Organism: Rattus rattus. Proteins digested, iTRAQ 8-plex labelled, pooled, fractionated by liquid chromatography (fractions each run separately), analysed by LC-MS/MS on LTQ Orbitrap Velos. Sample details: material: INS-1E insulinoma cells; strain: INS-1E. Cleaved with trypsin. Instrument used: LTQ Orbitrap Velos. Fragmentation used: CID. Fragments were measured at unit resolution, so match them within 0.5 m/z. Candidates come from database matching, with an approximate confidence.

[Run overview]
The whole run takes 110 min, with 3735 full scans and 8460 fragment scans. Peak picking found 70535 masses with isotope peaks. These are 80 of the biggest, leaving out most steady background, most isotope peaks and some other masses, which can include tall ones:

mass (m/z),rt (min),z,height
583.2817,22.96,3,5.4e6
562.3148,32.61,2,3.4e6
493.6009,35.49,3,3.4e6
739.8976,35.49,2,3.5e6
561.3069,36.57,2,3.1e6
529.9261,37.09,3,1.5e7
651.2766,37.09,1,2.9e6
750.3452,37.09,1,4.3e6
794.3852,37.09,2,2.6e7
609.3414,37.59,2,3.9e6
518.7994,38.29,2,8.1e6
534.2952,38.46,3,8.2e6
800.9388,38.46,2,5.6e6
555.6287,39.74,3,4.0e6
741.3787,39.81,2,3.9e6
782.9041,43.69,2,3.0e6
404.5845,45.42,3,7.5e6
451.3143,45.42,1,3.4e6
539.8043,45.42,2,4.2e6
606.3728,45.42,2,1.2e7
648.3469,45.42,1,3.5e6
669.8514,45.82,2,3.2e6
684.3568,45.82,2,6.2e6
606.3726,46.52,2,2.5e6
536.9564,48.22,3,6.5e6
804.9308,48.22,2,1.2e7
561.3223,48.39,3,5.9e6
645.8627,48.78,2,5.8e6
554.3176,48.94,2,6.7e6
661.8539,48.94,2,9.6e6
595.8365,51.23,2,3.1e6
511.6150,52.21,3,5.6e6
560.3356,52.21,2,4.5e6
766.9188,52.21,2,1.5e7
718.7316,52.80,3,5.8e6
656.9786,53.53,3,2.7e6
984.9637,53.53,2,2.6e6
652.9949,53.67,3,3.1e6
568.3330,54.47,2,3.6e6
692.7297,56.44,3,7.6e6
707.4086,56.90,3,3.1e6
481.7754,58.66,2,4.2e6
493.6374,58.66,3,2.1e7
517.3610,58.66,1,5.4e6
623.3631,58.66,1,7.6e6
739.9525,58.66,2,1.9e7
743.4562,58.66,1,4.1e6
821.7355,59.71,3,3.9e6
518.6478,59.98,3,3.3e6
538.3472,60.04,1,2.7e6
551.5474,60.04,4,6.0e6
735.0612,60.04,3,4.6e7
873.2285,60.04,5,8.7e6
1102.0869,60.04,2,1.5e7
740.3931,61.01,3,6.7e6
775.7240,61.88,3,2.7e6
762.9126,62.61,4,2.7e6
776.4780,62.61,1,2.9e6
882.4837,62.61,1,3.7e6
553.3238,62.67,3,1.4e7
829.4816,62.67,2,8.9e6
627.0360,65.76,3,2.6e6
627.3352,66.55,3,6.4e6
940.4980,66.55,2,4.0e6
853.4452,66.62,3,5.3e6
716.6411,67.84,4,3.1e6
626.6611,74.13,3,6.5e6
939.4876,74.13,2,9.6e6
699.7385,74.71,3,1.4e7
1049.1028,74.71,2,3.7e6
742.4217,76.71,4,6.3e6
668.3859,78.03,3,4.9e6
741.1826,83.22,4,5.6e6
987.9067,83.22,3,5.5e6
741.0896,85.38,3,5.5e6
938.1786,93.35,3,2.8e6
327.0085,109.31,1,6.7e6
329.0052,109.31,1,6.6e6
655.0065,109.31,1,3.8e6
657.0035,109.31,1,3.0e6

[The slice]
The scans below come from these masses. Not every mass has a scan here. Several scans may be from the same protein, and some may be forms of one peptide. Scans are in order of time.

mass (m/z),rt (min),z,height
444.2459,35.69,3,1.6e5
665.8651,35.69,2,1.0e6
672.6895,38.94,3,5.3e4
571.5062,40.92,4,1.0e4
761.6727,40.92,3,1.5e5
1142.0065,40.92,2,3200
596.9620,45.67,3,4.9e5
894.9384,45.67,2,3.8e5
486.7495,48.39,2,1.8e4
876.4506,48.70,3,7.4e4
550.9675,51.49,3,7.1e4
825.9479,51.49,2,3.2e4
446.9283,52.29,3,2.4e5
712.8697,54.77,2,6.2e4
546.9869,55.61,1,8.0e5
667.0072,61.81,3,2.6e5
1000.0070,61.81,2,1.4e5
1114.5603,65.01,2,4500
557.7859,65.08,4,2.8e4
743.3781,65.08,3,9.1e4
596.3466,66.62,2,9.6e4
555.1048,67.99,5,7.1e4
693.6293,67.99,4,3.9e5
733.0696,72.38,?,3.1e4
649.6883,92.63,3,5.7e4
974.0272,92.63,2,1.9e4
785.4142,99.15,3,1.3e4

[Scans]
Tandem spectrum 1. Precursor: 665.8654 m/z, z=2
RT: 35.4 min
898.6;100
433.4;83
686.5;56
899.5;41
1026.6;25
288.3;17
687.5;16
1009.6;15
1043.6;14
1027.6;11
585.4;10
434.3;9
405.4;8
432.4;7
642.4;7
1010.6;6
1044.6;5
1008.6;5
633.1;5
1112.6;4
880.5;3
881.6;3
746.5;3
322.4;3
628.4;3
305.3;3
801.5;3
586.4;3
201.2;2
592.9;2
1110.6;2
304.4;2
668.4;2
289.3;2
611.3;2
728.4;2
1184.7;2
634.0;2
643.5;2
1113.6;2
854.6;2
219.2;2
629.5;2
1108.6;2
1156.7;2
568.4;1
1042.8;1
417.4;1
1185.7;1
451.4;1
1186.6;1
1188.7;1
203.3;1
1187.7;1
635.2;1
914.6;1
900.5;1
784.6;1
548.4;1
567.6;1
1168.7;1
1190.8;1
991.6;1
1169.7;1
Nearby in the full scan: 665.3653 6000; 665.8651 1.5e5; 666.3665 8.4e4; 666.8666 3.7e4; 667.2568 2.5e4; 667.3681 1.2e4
Peak labels: 288.3: y2 +LR, 585.4: y5 +PAE, 686.5: y6 +T, 801.5: y7 +D, 898.6: y8 +P, 433.4: b1 +[iTRAQ8plex]-Q, 746.5: b4 +PDT, 914.6: b6 +PA, 1043.6: b7 +E, 668.4: y6-H2O, 880.5: y8-H2O, 628.4: b3-NH3, 1026.6: b7-NH3, 405.4: a1, 434.3: b1 iso1, 586.4: y5 iso1, 629.5: b3-NH3 iso1, 687.5: y6 iso1, 899.5: y8 iso1, 1027.6: b7-NH3 iso1, 1044.6: b7 iso1
Best hit: [iTRAQ8plex]-QPDTPAELR, probability 0.99

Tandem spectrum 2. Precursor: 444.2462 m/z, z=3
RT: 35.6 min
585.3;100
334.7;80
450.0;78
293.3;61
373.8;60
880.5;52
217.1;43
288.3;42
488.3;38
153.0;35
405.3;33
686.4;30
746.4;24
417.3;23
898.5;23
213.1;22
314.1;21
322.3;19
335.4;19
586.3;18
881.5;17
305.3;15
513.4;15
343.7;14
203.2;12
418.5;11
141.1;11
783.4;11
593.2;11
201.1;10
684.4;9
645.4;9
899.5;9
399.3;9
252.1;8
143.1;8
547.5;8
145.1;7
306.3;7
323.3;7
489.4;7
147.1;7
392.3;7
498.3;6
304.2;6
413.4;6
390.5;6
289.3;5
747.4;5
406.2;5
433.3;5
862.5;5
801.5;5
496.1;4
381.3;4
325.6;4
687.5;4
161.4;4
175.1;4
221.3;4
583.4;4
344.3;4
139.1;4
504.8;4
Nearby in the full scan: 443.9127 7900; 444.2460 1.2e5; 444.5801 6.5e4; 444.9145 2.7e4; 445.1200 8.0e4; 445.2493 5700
Same neutral mass as scan 1, at another charge and at about the same time. The peaks in common include that scan's b1, b4, y2, y5, y6, y7 and y8.
Peak labels: 175.1: y1 +R, 288.3: y2 +L, 417.3: y3 +E, 488.3: y4 +A, 585.3: y5 +P, 293.3: y5(2+), 686.4: y6 +T, 343.7: y6(2+), 801.5: y7 +D, 898.5: y8 +P, 450.0: y8(2+), 433.3: b1 +[iTRAQ8plex]-Q, 645.4: b3 +PD, 746.4: b4 +T, 373.8: b4(2+), 399.3: y3-H2O, 783.4: y7-H2O, 405.3: a1, 513.4: b7-H2O(2+) or b2-NH3, 489.4: y4 iso1, 586.3: y5 iso1, 687.5: y6 iso1, 747.4: b4 iso1, 899.5: y8 iso1
Best hit: [iTRAQ8plex]-QPDTPAELR, probability 0.99

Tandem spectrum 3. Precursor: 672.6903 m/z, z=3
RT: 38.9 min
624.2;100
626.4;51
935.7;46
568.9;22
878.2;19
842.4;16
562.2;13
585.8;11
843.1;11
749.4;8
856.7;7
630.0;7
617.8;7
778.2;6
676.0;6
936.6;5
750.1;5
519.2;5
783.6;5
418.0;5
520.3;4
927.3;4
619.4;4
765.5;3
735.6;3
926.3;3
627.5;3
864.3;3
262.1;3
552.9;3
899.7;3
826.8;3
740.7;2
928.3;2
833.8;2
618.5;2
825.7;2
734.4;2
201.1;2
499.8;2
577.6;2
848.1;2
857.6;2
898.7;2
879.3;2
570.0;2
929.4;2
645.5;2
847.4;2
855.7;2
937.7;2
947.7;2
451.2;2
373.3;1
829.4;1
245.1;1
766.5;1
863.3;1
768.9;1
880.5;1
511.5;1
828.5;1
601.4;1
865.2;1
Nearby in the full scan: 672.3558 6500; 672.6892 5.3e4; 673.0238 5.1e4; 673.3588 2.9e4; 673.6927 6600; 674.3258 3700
Peak labels: 262.1: y2 +DQ, 519.2: y5 +GEA, 765.5: y7 +VF, 568.9: b4(2+), 626.4: b5(2+) +D, 676.0: b6(2+) +V, 749.4: b7(2+) +F, 842.4: b9(2+) +GE, 562.2: b9(3+), 878.2: b10(2+) +A, 585.8: b10(3+), 935.7: b11(2+) +D, 624.2: b11(3+), 766.5: y7 iso1
Best hit: [iTRAQ8plex]-RK[iTRAQ8plex]QN[Deamidated]DVFGEADQ, probability 0.95

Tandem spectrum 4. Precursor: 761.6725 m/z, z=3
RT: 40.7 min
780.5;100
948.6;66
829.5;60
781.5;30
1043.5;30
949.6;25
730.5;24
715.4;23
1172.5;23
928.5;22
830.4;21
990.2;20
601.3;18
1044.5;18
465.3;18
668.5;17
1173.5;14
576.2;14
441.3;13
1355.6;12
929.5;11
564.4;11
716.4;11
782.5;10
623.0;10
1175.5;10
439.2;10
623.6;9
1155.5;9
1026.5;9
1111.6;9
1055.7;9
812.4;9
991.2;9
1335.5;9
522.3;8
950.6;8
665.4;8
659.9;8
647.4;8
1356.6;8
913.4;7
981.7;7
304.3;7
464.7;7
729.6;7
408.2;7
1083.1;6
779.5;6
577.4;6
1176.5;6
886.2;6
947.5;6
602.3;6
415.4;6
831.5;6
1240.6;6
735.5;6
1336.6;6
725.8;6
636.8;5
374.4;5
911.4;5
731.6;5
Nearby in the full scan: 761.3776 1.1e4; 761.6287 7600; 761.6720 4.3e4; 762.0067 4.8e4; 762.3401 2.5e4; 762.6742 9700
Peak labels: 304.3: y2 +ER, 441.3: y3 +H, 601.3: y4 +C[Carbamidomethyl], 715.4: y5 +N, 829.5: y6 +N, 415.4: y6(2+), 928.5: y7 +V, 464.7: y7(2+), 1043.5: y8 +D, 522.3: y8(2+), 1172.5: y9 +E, 1335.5: y10 +Y, 668.5: y10(2+), 465.3: b1 +[iTRAQ8plex]-C[Carbamidomethyl], 564.4: b2 +V, 665.4: b3 +T, 780.5: b4 +D, 948.6: b6 +PA, 1111.6: b7 +Y, 1240.6: b8 +E, 1355.6: b9 +D, 812.4: y6-NH3, 911.4: y7-NH3, 1155.5: y9-NH3, 647.4: b3-H2O, 981.7: b14-H2O(2+), 602.3: y4 iso1, 716.4: y5 iso1, 781.5: b4 iso1, 830.4: y6 iso1, 929.5: y7 iso1, 949.6: b6 iso1, 1044.5: y8 iso1, 1173.5: y9 iso1, 1336.6: y10 iso1, 1356.6: b9 iso1
Best hit: [iTRAQ8plex]-C[Carbamidomethyl]VTDPAYEDVNNC[Carbamidomethyl]HER, probability 0.99

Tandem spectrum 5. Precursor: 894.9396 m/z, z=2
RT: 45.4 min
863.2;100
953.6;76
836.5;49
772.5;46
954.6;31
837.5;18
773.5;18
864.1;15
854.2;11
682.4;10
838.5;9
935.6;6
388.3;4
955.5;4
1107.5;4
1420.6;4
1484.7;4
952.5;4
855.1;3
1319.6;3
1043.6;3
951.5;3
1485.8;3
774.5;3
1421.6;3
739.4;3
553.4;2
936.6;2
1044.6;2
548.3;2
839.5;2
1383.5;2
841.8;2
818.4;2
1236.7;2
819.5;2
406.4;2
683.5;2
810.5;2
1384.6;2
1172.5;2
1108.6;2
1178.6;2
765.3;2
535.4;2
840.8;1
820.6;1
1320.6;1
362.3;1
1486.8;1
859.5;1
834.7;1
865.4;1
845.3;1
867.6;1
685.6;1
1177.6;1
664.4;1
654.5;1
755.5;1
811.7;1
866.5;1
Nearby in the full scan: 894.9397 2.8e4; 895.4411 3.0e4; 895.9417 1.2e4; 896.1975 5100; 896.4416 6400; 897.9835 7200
Peak labels: 836.5: y7, 951.5: y8 +D, 1107.5: y10 +GV, 553.4: b2 +[iTRAQ8plex]-TF, 682.4: b3 +E, 838.5: b5 +GV, 953.6: b6 +D, 1178.6: b8 +PQ, 935.6: b6-H2O, 683.5: b3 iso1, 837.5: y7 iso1, 839.5: b5 iso1, 936.6: b6-H2O iso1, 954.6: b6 iso1, 1108.6: y10 iso1
Best hit: [iTRAQ8plex]-TFEGVDPQTTSM[Oxidation]R, probability 0.99

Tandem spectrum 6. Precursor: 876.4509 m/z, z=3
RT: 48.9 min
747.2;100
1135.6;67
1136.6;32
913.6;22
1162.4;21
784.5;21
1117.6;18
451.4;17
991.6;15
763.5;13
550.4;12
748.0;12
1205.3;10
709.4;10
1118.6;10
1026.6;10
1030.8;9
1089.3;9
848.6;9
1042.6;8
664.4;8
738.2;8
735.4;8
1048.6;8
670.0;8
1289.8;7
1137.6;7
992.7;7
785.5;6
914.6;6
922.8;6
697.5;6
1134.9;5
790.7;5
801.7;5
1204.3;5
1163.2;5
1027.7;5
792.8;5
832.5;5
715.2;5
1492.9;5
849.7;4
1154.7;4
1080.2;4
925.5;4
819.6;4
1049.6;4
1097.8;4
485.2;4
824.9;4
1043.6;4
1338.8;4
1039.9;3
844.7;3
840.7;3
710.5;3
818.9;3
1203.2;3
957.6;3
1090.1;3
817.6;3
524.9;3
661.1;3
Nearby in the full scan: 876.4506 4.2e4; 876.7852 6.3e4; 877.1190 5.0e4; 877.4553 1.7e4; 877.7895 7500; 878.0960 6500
Peak labels: 451.4: y1 +K[iTRAQ8plex], 550.4: y2 +V, 697.5: y3 +M[Oxidation], 784.5: y4 +S, 913.6: y5 +E, 1026.6: y6 +L, 1154.7: y8 +GA, 1338.8: y10 +PS, 670.0: y10(2+), 1492.9: y12 +PG, 747.2: y12(2+), 790.7: y13(2+) +S, 818.9: y14(2+) +G, 664.4: b3 +[iTRAQ8plex]-TEE, 735.4: b4 +A, 991.6: b6 +QQ, 1048.6: b7 +G, 1135.6: b8 +S, 1289.8: b10 +PG, 1089.3: b19(2+), 738.2: y12-H2O(2+), 1117.6: b8-H2O, 1030.8: b18-H2O(2+), 785.5: y4 iso1, 914.6: y5 iso1, 992.7: b6 iso1, 1027.7: y6 iso1, 1049.6: b7 iso1, 1136.6: b8 iso1
Best hit: [iTRAQ8plex]-TEEAQQGSPGPSGALESM[Oxidation]VK[iTRAQ8plex], probability 0.99

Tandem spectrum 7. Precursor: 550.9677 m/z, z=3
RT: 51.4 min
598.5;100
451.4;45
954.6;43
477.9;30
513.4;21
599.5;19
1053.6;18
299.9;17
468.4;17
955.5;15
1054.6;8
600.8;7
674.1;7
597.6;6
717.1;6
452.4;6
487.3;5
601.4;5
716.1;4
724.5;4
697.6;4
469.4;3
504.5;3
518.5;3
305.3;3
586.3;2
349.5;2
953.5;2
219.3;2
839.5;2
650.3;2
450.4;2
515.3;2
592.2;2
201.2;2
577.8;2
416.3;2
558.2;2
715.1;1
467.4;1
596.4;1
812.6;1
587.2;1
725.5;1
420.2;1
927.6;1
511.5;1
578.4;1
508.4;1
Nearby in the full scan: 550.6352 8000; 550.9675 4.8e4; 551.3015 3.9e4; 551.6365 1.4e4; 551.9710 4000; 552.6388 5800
Peak labels: 451.4: y1 +K[iTRAQ8plex], 598.5: y2 +F, 299.9: y2(2+), 697.6: y3 +V, 349.5: y3(2+), 812.6: y4 +D, 927.6: y5 +D, 468.4: b1 +[iTRAQ8plex]-Y, 596.4: b3 +AG, 724.5: b4 +Q, 839.5: b5 +D, 954.6: b6 +D, 477.9: b6(2+), 1053.6: b7 +V, 518.5: b7-H2O(2+), 452.4: y1 iso1, 469.4: b1 iso1, 599.5: y2 iso1, 725.5: b4 iso1, 955.5: b6 iso1, 1054.6: b7 iso1
Best hit: [iTRAQ8plex]-YAGQDDVFK[iTRAQ8plex], probability 0.99

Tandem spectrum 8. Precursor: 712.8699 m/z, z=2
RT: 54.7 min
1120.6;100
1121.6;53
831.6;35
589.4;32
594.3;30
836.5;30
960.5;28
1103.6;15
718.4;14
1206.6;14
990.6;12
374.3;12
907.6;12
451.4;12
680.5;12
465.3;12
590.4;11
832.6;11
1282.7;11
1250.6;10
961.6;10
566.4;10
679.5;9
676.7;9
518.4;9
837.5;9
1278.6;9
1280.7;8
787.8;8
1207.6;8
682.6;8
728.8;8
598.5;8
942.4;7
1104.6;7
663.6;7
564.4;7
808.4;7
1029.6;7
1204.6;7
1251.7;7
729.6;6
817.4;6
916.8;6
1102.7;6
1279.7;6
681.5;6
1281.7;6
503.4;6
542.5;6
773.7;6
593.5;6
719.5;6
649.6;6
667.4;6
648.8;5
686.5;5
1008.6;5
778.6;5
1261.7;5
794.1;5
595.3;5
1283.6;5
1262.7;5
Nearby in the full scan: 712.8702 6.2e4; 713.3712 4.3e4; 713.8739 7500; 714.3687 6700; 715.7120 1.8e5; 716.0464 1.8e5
Peak labels: 518.4: y4, 589.4: y5 +A, 718.4: y6 +E, 831.6: y7 +I, 960.5: y8 +E, 465.3: b1 +[iTRAQ8plex]-C[Carbamidomethyl], 594.3: b2 +E, 836.5: b4 +IE, 907.6: b5 +A, 1008.6: b6 +T, 1250.6: b8 +LE, 990.6: b6-H2O, 1103.6: b7-H2O, 566.4: a2, 679.5: a3, 590.4: y5 iso1, 595.3: b2 iso1, 719.5: y6 iso1, 832.6: y7 iso1, 837.5: b4 iso1, 961.6: y8 iso1, 1104.6: b7-H2O iso1, 1251.7: b8 iso1
Best hit: [iTRAQ8plex]-C[Carbamidomethyl]EIEATLER, probability 0.99

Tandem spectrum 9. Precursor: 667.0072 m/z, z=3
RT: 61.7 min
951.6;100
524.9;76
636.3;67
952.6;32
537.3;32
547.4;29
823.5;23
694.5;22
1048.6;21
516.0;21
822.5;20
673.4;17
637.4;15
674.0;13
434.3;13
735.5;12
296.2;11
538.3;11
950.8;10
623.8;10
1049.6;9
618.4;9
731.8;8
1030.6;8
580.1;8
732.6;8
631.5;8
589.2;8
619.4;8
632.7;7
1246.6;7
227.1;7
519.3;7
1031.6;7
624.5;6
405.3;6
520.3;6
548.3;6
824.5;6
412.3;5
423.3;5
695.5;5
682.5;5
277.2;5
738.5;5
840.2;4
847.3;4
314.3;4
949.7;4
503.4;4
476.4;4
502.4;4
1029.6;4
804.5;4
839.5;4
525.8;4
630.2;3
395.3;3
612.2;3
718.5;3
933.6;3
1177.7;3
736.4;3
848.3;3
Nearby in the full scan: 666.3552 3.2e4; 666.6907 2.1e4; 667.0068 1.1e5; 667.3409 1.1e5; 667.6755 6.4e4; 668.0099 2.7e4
Peak labels: 423.3: y3 +TM[Oxidation]R, 537.3: y4 +N, 636.3: y5 +V, 735.5: y6 +V, 822.5: y7 +S, 524.9: y9(2+) +PE, 434.3: b1 +[iTRAQ8plex]-E, 547.4: b2 +I, 694.5: b3 +F, 823.5: b4 +E, 951.6: b5 +Q, 1177.7: b7 +PE, 682.5: b9(2+) +SV, 731.8: b10(2+) +V, 839.5: b12(2+) +NT, 405.3: y3-H2O, 618.4: y5-H2O, 804.5: y7-H2O, 673.4: b9-H2O(2+), 1030.6: y9-H2O or b6-H2O, 1048.6: y9 or b6, 538.3: y4 iso1, 548.3: b2 iso1, 637.4: y5 iso1, 695.5: b3 iso1, 736.4: y6 iso1, 824.5: b4 iso1, 952.6: b5 iso1
Best hit: [iTRAQ8plex]-EIFEQPESVVNTM[Oxidation]R, probability 0.99

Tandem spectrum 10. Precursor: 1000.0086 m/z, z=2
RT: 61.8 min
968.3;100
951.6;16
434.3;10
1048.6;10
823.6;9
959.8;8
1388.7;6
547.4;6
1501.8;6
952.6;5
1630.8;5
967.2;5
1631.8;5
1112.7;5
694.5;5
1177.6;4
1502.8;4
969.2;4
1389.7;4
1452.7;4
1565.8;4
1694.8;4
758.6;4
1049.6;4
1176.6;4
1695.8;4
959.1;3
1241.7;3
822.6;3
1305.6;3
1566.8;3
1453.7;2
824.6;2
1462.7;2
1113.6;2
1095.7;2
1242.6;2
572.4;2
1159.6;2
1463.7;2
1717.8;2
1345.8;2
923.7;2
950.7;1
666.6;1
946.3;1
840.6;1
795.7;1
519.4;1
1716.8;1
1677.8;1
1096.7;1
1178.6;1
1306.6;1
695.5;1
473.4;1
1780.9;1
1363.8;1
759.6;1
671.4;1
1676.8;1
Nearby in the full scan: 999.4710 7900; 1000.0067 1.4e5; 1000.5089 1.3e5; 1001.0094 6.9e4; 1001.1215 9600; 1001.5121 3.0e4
Same neutral mass as scan 9, at another charge and at about the same time. Shared peaks include that scan's b1, b2, b3, b4, b7 and y7.
Peak labels: 822.6: y7, 1176.6: y10 +QPE, 1305.6: y11 +E, 1452.7: y12 +F, 1565.8: y13 +I, 434.3: b1 +[iTRAQ8plex]-E, 547.4: b2 +I, 694.5: b3 +F, 823.6: b4 +E, 1177.6: b7 +QPE, 1363.8: b9 +SV, 1462.7: b10 +V, 951.6: b5 or y8, 1048.6: b6 or y9, 695.5: b3 iso1, 824.6: b4 iso1, 1178.6: b7 iso1, 1306.6: y11 iso1, 1453.7: y12 iso1, 1463.7: b10 iso1, 1566.8: y13 iso1
Best hit: [iTRAQ8plex]-EIFEQPESVVNTM[Oxidation]R, probability 0.99

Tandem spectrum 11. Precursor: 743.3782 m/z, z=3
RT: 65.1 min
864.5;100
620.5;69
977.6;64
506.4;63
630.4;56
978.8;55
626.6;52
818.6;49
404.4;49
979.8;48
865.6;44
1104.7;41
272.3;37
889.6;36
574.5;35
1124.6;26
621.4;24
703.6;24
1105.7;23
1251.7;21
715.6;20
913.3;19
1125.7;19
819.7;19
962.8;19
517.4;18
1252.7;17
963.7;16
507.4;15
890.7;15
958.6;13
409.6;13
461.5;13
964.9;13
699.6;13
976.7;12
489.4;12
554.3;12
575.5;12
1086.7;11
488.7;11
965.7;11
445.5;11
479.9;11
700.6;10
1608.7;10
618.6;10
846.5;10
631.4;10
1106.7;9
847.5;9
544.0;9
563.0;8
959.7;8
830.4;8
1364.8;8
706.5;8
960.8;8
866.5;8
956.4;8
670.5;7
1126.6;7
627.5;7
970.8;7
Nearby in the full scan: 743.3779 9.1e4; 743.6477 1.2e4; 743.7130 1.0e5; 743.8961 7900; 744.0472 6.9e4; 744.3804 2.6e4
Peak labels: 272.3: y2 +PR, 506.4: y4 +PH, 620.5: y5 +N, 864.5: y7 +ED, 977.6: y8 +I, 1124.6: y9 +F, 563.0: y9(2+), 670.5: y11(2+) +SQ, 913.3: y16(2+), 404.4: b1 +[iTRAQ8plex]-V, 461.5: b2 +G, 574.5: b3 +I, 703.6: b4 +E, 818.6: b5 +D, 889.6: b6 +A, 445.5: b6(2+), 976.7: b7 +S, 1104.7: b8 +Q, 1251.7: b9 +F, 626.6: b9(2+), 1364.8: b10 +I, 846.5: y7-H2O, 958.6: b7-H2O, 1086.7: b8-H2O, 544.0: b8-H2O(2+), 970.8: b15-NH3(2+), 489.4: y8(2+) or y4-NH3, 507.4: y4 iso1, 575.5: b3 iso1, 621.4: y5 iso1, 819.7: b5 iso1, 865.6: y7 iso1, 890.7: b6 iso1, 959.7: b7-H2O iso1, 1105.7: b8 iso1, 1125.7: y9 iso1
Best hit: [iTRAQ8plex]-VGIEDASQFIEDNPHPR, probability 0.99

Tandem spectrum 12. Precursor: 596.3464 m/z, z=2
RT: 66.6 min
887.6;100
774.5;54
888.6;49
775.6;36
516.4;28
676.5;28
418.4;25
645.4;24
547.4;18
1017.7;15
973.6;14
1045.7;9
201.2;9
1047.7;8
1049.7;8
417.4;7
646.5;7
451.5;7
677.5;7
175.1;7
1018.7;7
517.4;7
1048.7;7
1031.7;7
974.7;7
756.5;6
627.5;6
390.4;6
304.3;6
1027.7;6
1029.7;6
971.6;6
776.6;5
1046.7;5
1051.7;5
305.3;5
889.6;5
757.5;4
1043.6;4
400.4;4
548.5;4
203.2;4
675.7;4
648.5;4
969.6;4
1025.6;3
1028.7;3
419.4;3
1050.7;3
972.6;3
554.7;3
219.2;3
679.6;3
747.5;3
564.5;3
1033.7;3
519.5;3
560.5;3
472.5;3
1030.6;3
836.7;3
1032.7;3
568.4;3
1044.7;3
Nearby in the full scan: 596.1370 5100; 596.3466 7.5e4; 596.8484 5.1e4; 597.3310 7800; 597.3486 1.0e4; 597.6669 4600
Peak labels: 304.3: y2 +ER, 417.4: y3 +L, 516.4: y4 +V, 645.4: y5 +E, 774.5: y6 +E, 418.4: b1 +[iTRAQ8plex]-L, 547.4: b2 +E, 676.5: b3 +E, 1017.7: b6 +VLE, 400.4: y3-NH3, 627.5: y5-H2O, 756.5: y6-H2O, 390.4: a1, 519.5: a2, 648.5: a3, 747.5: a4, 419.4: b1 iso1, 517.4: y4 iso1, 548.5: b2 iso1, 646.5: y5 iso1, 677.5: b3 iso1, 1018.7: b6 iso1
Best hit: [iTRAQ8plex]-LEEVLER, probability 0.99

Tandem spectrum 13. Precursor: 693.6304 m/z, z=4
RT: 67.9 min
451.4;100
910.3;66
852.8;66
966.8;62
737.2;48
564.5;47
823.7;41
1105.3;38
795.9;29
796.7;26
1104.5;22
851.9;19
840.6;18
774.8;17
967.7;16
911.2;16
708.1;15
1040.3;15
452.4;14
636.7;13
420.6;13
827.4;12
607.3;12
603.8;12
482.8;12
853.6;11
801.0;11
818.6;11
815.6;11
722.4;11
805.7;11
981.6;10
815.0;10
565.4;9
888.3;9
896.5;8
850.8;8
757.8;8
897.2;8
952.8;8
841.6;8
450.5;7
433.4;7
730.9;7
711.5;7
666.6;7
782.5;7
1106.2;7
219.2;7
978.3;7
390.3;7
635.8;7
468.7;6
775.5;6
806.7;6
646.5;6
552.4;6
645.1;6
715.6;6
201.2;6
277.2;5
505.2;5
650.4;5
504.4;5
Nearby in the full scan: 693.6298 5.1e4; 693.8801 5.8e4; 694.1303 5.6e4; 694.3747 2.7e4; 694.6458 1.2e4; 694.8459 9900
Peak labels: 451.4: y1 +K[iTRAQ8plex], 564.5: y2 +L, 840.6: y4 +M[Oxidation]E, 711.5: b3 +[iTRAQ8plex]-QYD, 782.5: b4 +A, 636.7: b6(2+) +GK[iTRAQ8plex], 722.4: b8(2+) +DG, 795.9: b9(2+) +F, 852.8: b10(2+) +I, 910.3: b11(2+) +D, 966.8: b12(2+) +L, 1040.3: b13(2+) +M[Oxidation], 1104.5: b14(2+) +E, 452.4: y1 iso1, 565.4: y2 iso1, 841.6: y4 iso1
Best hit: [iTRAQ8plex]-QYDAGK[iTRAQ8plex]DGFIDLM[Oxidation]ELK[iTRAQ8plex], probability 0.99

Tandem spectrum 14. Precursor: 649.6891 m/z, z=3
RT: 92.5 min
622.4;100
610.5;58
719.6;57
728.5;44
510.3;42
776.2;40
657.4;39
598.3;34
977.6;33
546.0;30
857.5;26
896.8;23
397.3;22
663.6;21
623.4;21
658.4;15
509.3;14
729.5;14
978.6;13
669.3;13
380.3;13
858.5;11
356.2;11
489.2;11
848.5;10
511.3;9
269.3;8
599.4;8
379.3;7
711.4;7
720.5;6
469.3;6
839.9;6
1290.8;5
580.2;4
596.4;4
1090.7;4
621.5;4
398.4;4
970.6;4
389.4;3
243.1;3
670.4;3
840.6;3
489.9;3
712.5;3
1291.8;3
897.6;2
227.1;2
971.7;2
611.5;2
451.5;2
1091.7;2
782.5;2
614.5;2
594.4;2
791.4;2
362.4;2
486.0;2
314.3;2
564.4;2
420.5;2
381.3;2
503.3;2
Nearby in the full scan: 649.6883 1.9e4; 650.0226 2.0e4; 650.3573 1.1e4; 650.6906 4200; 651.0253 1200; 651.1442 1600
Peak labels: 269.3: y2 +LH, 397.3: y3 +Q, 510.3: y4 +I, 657.4: y5 +F, 728.5: y6 +A, 857.5: y7 +E, 970.6: y8 +L, 663.6: y11(2+) +PEE, 362.4: b1 +[iTRAQ8plex]-G, 509.3: b2 +F, 622.4: b3 +I, 848.5: b5 +PE, 977.6: b6 +E, 489.2: b6(2+), 1090.7: b7 +L, 546.0: b7(2+), 610.5: b8(2+) +E, 1290.8: b9 +A, 719.6: b10(2+) +F, 776.2: b11(2+) +I, 839.9: b12(2+) +Q, 896.8: b13(2+) +L, 379.3: y3-H2O, 380.3: y3-NH3, 594.4: a3, 381.3: y3-NH3 iso1, 398.4: y3 iso1, 511.3: y4 iso1, 623.4: b3 iso1, 658.4: y5 iso1, 729.5: y6 iso1, 858.5: y7 iso1, 971.7: y8 iso1, 978.6: b6 iso1, 1091.7: b7 iso1, 1291.8: b9 iso1
Best hit: [iTRAQ8plex]-GFIPEELEAFIQLH, probability 0.99

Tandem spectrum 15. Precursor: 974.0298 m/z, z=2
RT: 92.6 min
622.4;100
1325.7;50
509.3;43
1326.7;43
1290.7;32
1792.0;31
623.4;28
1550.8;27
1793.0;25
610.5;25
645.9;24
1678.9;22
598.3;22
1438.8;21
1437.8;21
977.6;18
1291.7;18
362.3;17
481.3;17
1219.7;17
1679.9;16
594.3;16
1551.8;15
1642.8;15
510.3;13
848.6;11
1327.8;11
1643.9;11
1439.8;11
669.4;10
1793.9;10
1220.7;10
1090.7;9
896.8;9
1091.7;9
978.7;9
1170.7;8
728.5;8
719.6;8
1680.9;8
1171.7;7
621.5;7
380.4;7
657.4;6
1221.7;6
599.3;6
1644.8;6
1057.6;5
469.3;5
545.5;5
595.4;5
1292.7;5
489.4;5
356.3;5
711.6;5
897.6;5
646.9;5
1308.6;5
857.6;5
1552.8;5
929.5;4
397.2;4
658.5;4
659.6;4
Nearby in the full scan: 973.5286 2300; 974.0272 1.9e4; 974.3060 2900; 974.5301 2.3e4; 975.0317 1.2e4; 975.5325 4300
The same neutral mass as scan 14, at another charge and at about the same time. Shared peaks include scan 14's b6, b7, b9, y3, y4, y5, y6 and y7.
Peak labels: 397.2: y3 +QLH, 510.3: y4 +I, 657.4: y5 +F, 728.5: y6 +A, 857.6: y7 +E, 1325.7: y11, 1438.8: y12 +I, 362.3: b1 +[iTRAQ8plex]-G, 509.3: b2 +F, 622.4: b3 +I, 848.6: b5 +PE, 977.6: b6 +E, 1090.7: b7 +L, 1219.7: b8 +E, 1290.7: b9 +A, 1437.8: b10 +F, 1550.8: b11 +I, 1678.9: b12 +Q, 1792.0: b13 +L, 1308.6: y11-NH3, 481.3: a2, 594.3: a3, 623.4: b3 iso1, 978.7: b6 iso1, 1220.7: b8 iso1, 1291.7: b9 iso1, 1326.7: y11 iso1, 1439.8: y12 iso1, 1551.8: b11 iso1, 1679.9: b12 iso1, 1793.0: b13 iso1
Best hit: [iTRAQ8plex]-GFIPEELEAFIQLH, probability 0.99

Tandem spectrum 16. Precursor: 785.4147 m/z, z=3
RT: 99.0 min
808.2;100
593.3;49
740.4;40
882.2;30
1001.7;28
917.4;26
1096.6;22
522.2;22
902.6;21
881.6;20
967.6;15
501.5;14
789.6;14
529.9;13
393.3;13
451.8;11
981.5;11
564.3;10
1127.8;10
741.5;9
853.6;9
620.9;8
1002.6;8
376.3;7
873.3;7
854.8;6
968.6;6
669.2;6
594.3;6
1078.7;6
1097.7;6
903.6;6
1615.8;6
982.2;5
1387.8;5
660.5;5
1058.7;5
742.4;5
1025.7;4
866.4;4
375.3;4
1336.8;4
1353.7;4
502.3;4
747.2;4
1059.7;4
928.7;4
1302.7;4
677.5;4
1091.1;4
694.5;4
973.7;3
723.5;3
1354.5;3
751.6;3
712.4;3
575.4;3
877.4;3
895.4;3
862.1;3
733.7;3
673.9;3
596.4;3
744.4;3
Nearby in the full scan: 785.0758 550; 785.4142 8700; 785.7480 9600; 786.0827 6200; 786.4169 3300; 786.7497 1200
Peak labels: 393.3: y2 +W[Dioxidation]R, 522.2: y3 +E, 593.3: y4 +A, 740.4: y5 +F, 853.6: y6 +I, 967.6: y7 +N, 1096.6: y8 +E, 1353.7: y11 +GSL, 677.5: y11(2+), 376.3: b1 +[iTRAQ8plex]-A, 660.5: b4 +NAV, 789.6: b5 +E, 902.6: b6 +L, 451.8: b6(2+), 1001.7: b7 +V, 501.5: b7(2+), 1058.7: b8 +G, 529.9: b8(2+), 1387.8: b11 +SLE, 694.5: b11(2+), 751.6: b12(2+) +N, 808.2: b13(2+) +I, 881.6: b14(2+) +F, 917.4: b15(2+) +A, 375.3: y2-H2O, 575.4: y4-H2O, 1078.7: y8-H2O, 596.4: y9-H2O(2+), 1127.8: b9-H2O, 564.3: b9-H2O(2+), 620.9: b10-H2O(2+), 973.7: a7, 594.3: y4 iso1, 741.5: y5 iso1, 903.6: b6 iso1, 968.6: y7 iso1, 1002.6: b7 iso1, 1059.7: b8 iso1, 1097.7: y8 iso1, 1354.5: y11 iso1
Best hit: [iTRAQ8plex]-ANAVELVGSLENIFAEW[Dioxidation]R, probability 0.90

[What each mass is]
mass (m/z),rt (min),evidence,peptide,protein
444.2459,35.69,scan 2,[iTRAQ8plex]-QPDTPAELR,Gstz1
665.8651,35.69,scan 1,[iTRAQ8plex]-QPDTPAELR,Gstz1
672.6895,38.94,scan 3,[iTRAQ8plex]-RK[iTRAQ8plex]QN[Deamidated]DVFGEADQ,Gdi1
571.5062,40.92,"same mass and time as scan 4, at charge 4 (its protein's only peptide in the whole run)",[iTRAQ8plex]-C[Carbamidomethyl]VTDPAYEDVNNC[Carbamidomethyl]HER,Xab2 (rests on one peptide)
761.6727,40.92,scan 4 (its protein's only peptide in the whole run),[iTRAQ8plex]-C[Carbamidomethyl]VTDPAYEDVNNC[Carbamidomethyl]HER,Xab2 (rests on one peptide)
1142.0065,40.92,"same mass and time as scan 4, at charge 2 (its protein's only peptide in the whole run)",[iTRAQ8plex]-C[Carbamidomethyl]VTDPAYEDVNNC[Carbamidomethyl]HER,Xab2 (rests on one peptide)
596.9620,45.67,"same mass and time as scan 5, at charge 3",[iTRAQ8plex]-TFEGVDPQTTSM[Oxidation]R,Gdi1
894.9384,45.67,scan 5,[iTRAQ8plex]-TFEGVDPQTTSM[Oxidation]R,Gdi1
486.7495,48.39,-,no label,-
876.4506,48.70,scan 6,[iTRAQ8plex]-TEEAQQGSPGPSGALESM[Oxidation]VK[iTRAQ8plex],Kif13b
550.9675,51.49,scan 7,[iTRAQ8plex]-YAGQDDVFK[iTRAQ8plex],Kif13b
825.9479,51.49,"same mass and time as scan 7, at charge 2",[iTRAQ8plex]-YAGQDDVFK[iTRAQ8plex],Kif13b
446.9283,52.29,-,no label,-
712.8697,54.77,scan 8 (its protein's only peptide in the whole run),[iTRAQ8plex]-C[Carbamidomethyl]EIEATLER,Map3k20 (rests on one peptide)
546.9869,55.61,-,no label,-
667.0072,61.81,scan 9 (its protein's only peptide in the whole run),[iTRAQ8plex]-EIFEQPESVVNTM[Oxidation]R,Gfpt1 (rests on one peptide)
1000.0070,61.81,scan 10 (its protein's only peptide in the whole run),[iTRAQ8plex]-EIFEQPESVVNTM[Oxidation]R,Gfpt1 (rests on one peptide)
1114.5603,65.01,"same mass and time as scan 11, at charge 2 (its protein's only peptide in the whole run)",[iTRAQ8plex]-VGIEDASQFIEDNPHPR,Wdr35 (rests on one peptide)
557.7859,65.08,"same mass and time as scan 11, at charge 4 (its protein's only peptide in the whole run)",[iTRAQ8plex]-VGIEDASQFIEDNPHPR,Wdr35 (rests on one peptide)
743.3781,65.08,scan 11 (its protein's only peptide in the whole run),[iTRAQ8plex]-VGIEDASQFIEDNPHPR,Wdr35 (rests on one peptide)
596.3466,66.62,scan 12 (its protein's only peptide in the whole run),[iTRAQ8plex]-LEEVLER,Sptbn4 (rests on one peptide)
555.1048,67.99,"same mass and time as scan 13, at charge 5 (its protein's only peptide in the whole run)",[iTRAQ8plex]-QYDAGK[iTRAQ8plex]DGFIDLM[Oxidation]ELK[iTRAQ8plex],Efhd2 (rests on one peptide)
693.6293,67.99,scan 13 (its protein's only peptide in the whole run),[iTRAQ8plex]-QYDAGK[iTRAQ8plex]DGFIDLM[Oxidation]ELK[iTRAQ8plex],Efhd2 (rests on one peptide)
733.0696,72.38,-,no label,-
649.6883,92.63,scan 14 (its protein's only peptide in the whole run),[iTRAQ8plex]-GFIPEELEAFIQLH,Fem1a (rests on one peptide)
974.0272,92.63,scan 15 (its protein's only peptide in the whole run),[iTRAQ8plex]-GFIPEELEAFIQLH,Fem1a (rests on one peptide)
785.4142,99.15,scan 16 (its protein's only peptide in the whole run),[iTRAQ8plex]-ANAVELVGSLENIFAEW[Dioxidation]R,Kif14 (rests on one peptide)

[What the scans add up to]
- Scans 3 and 5: 2 peptides of Rab GDP dissociation inhibitor alpha (Gdi1, P50398, Rattus norvegicus). These scans cover residues 157-169 and 436-447 of its 447 residues.
- Scans 6 and 7: 2 peptides of Kinesin family member 13B (Kif13b, A0ABK0LK29, Rattus norvegicus). These scans cover residues 147-155 and 1574-1593 of its 1917 residues.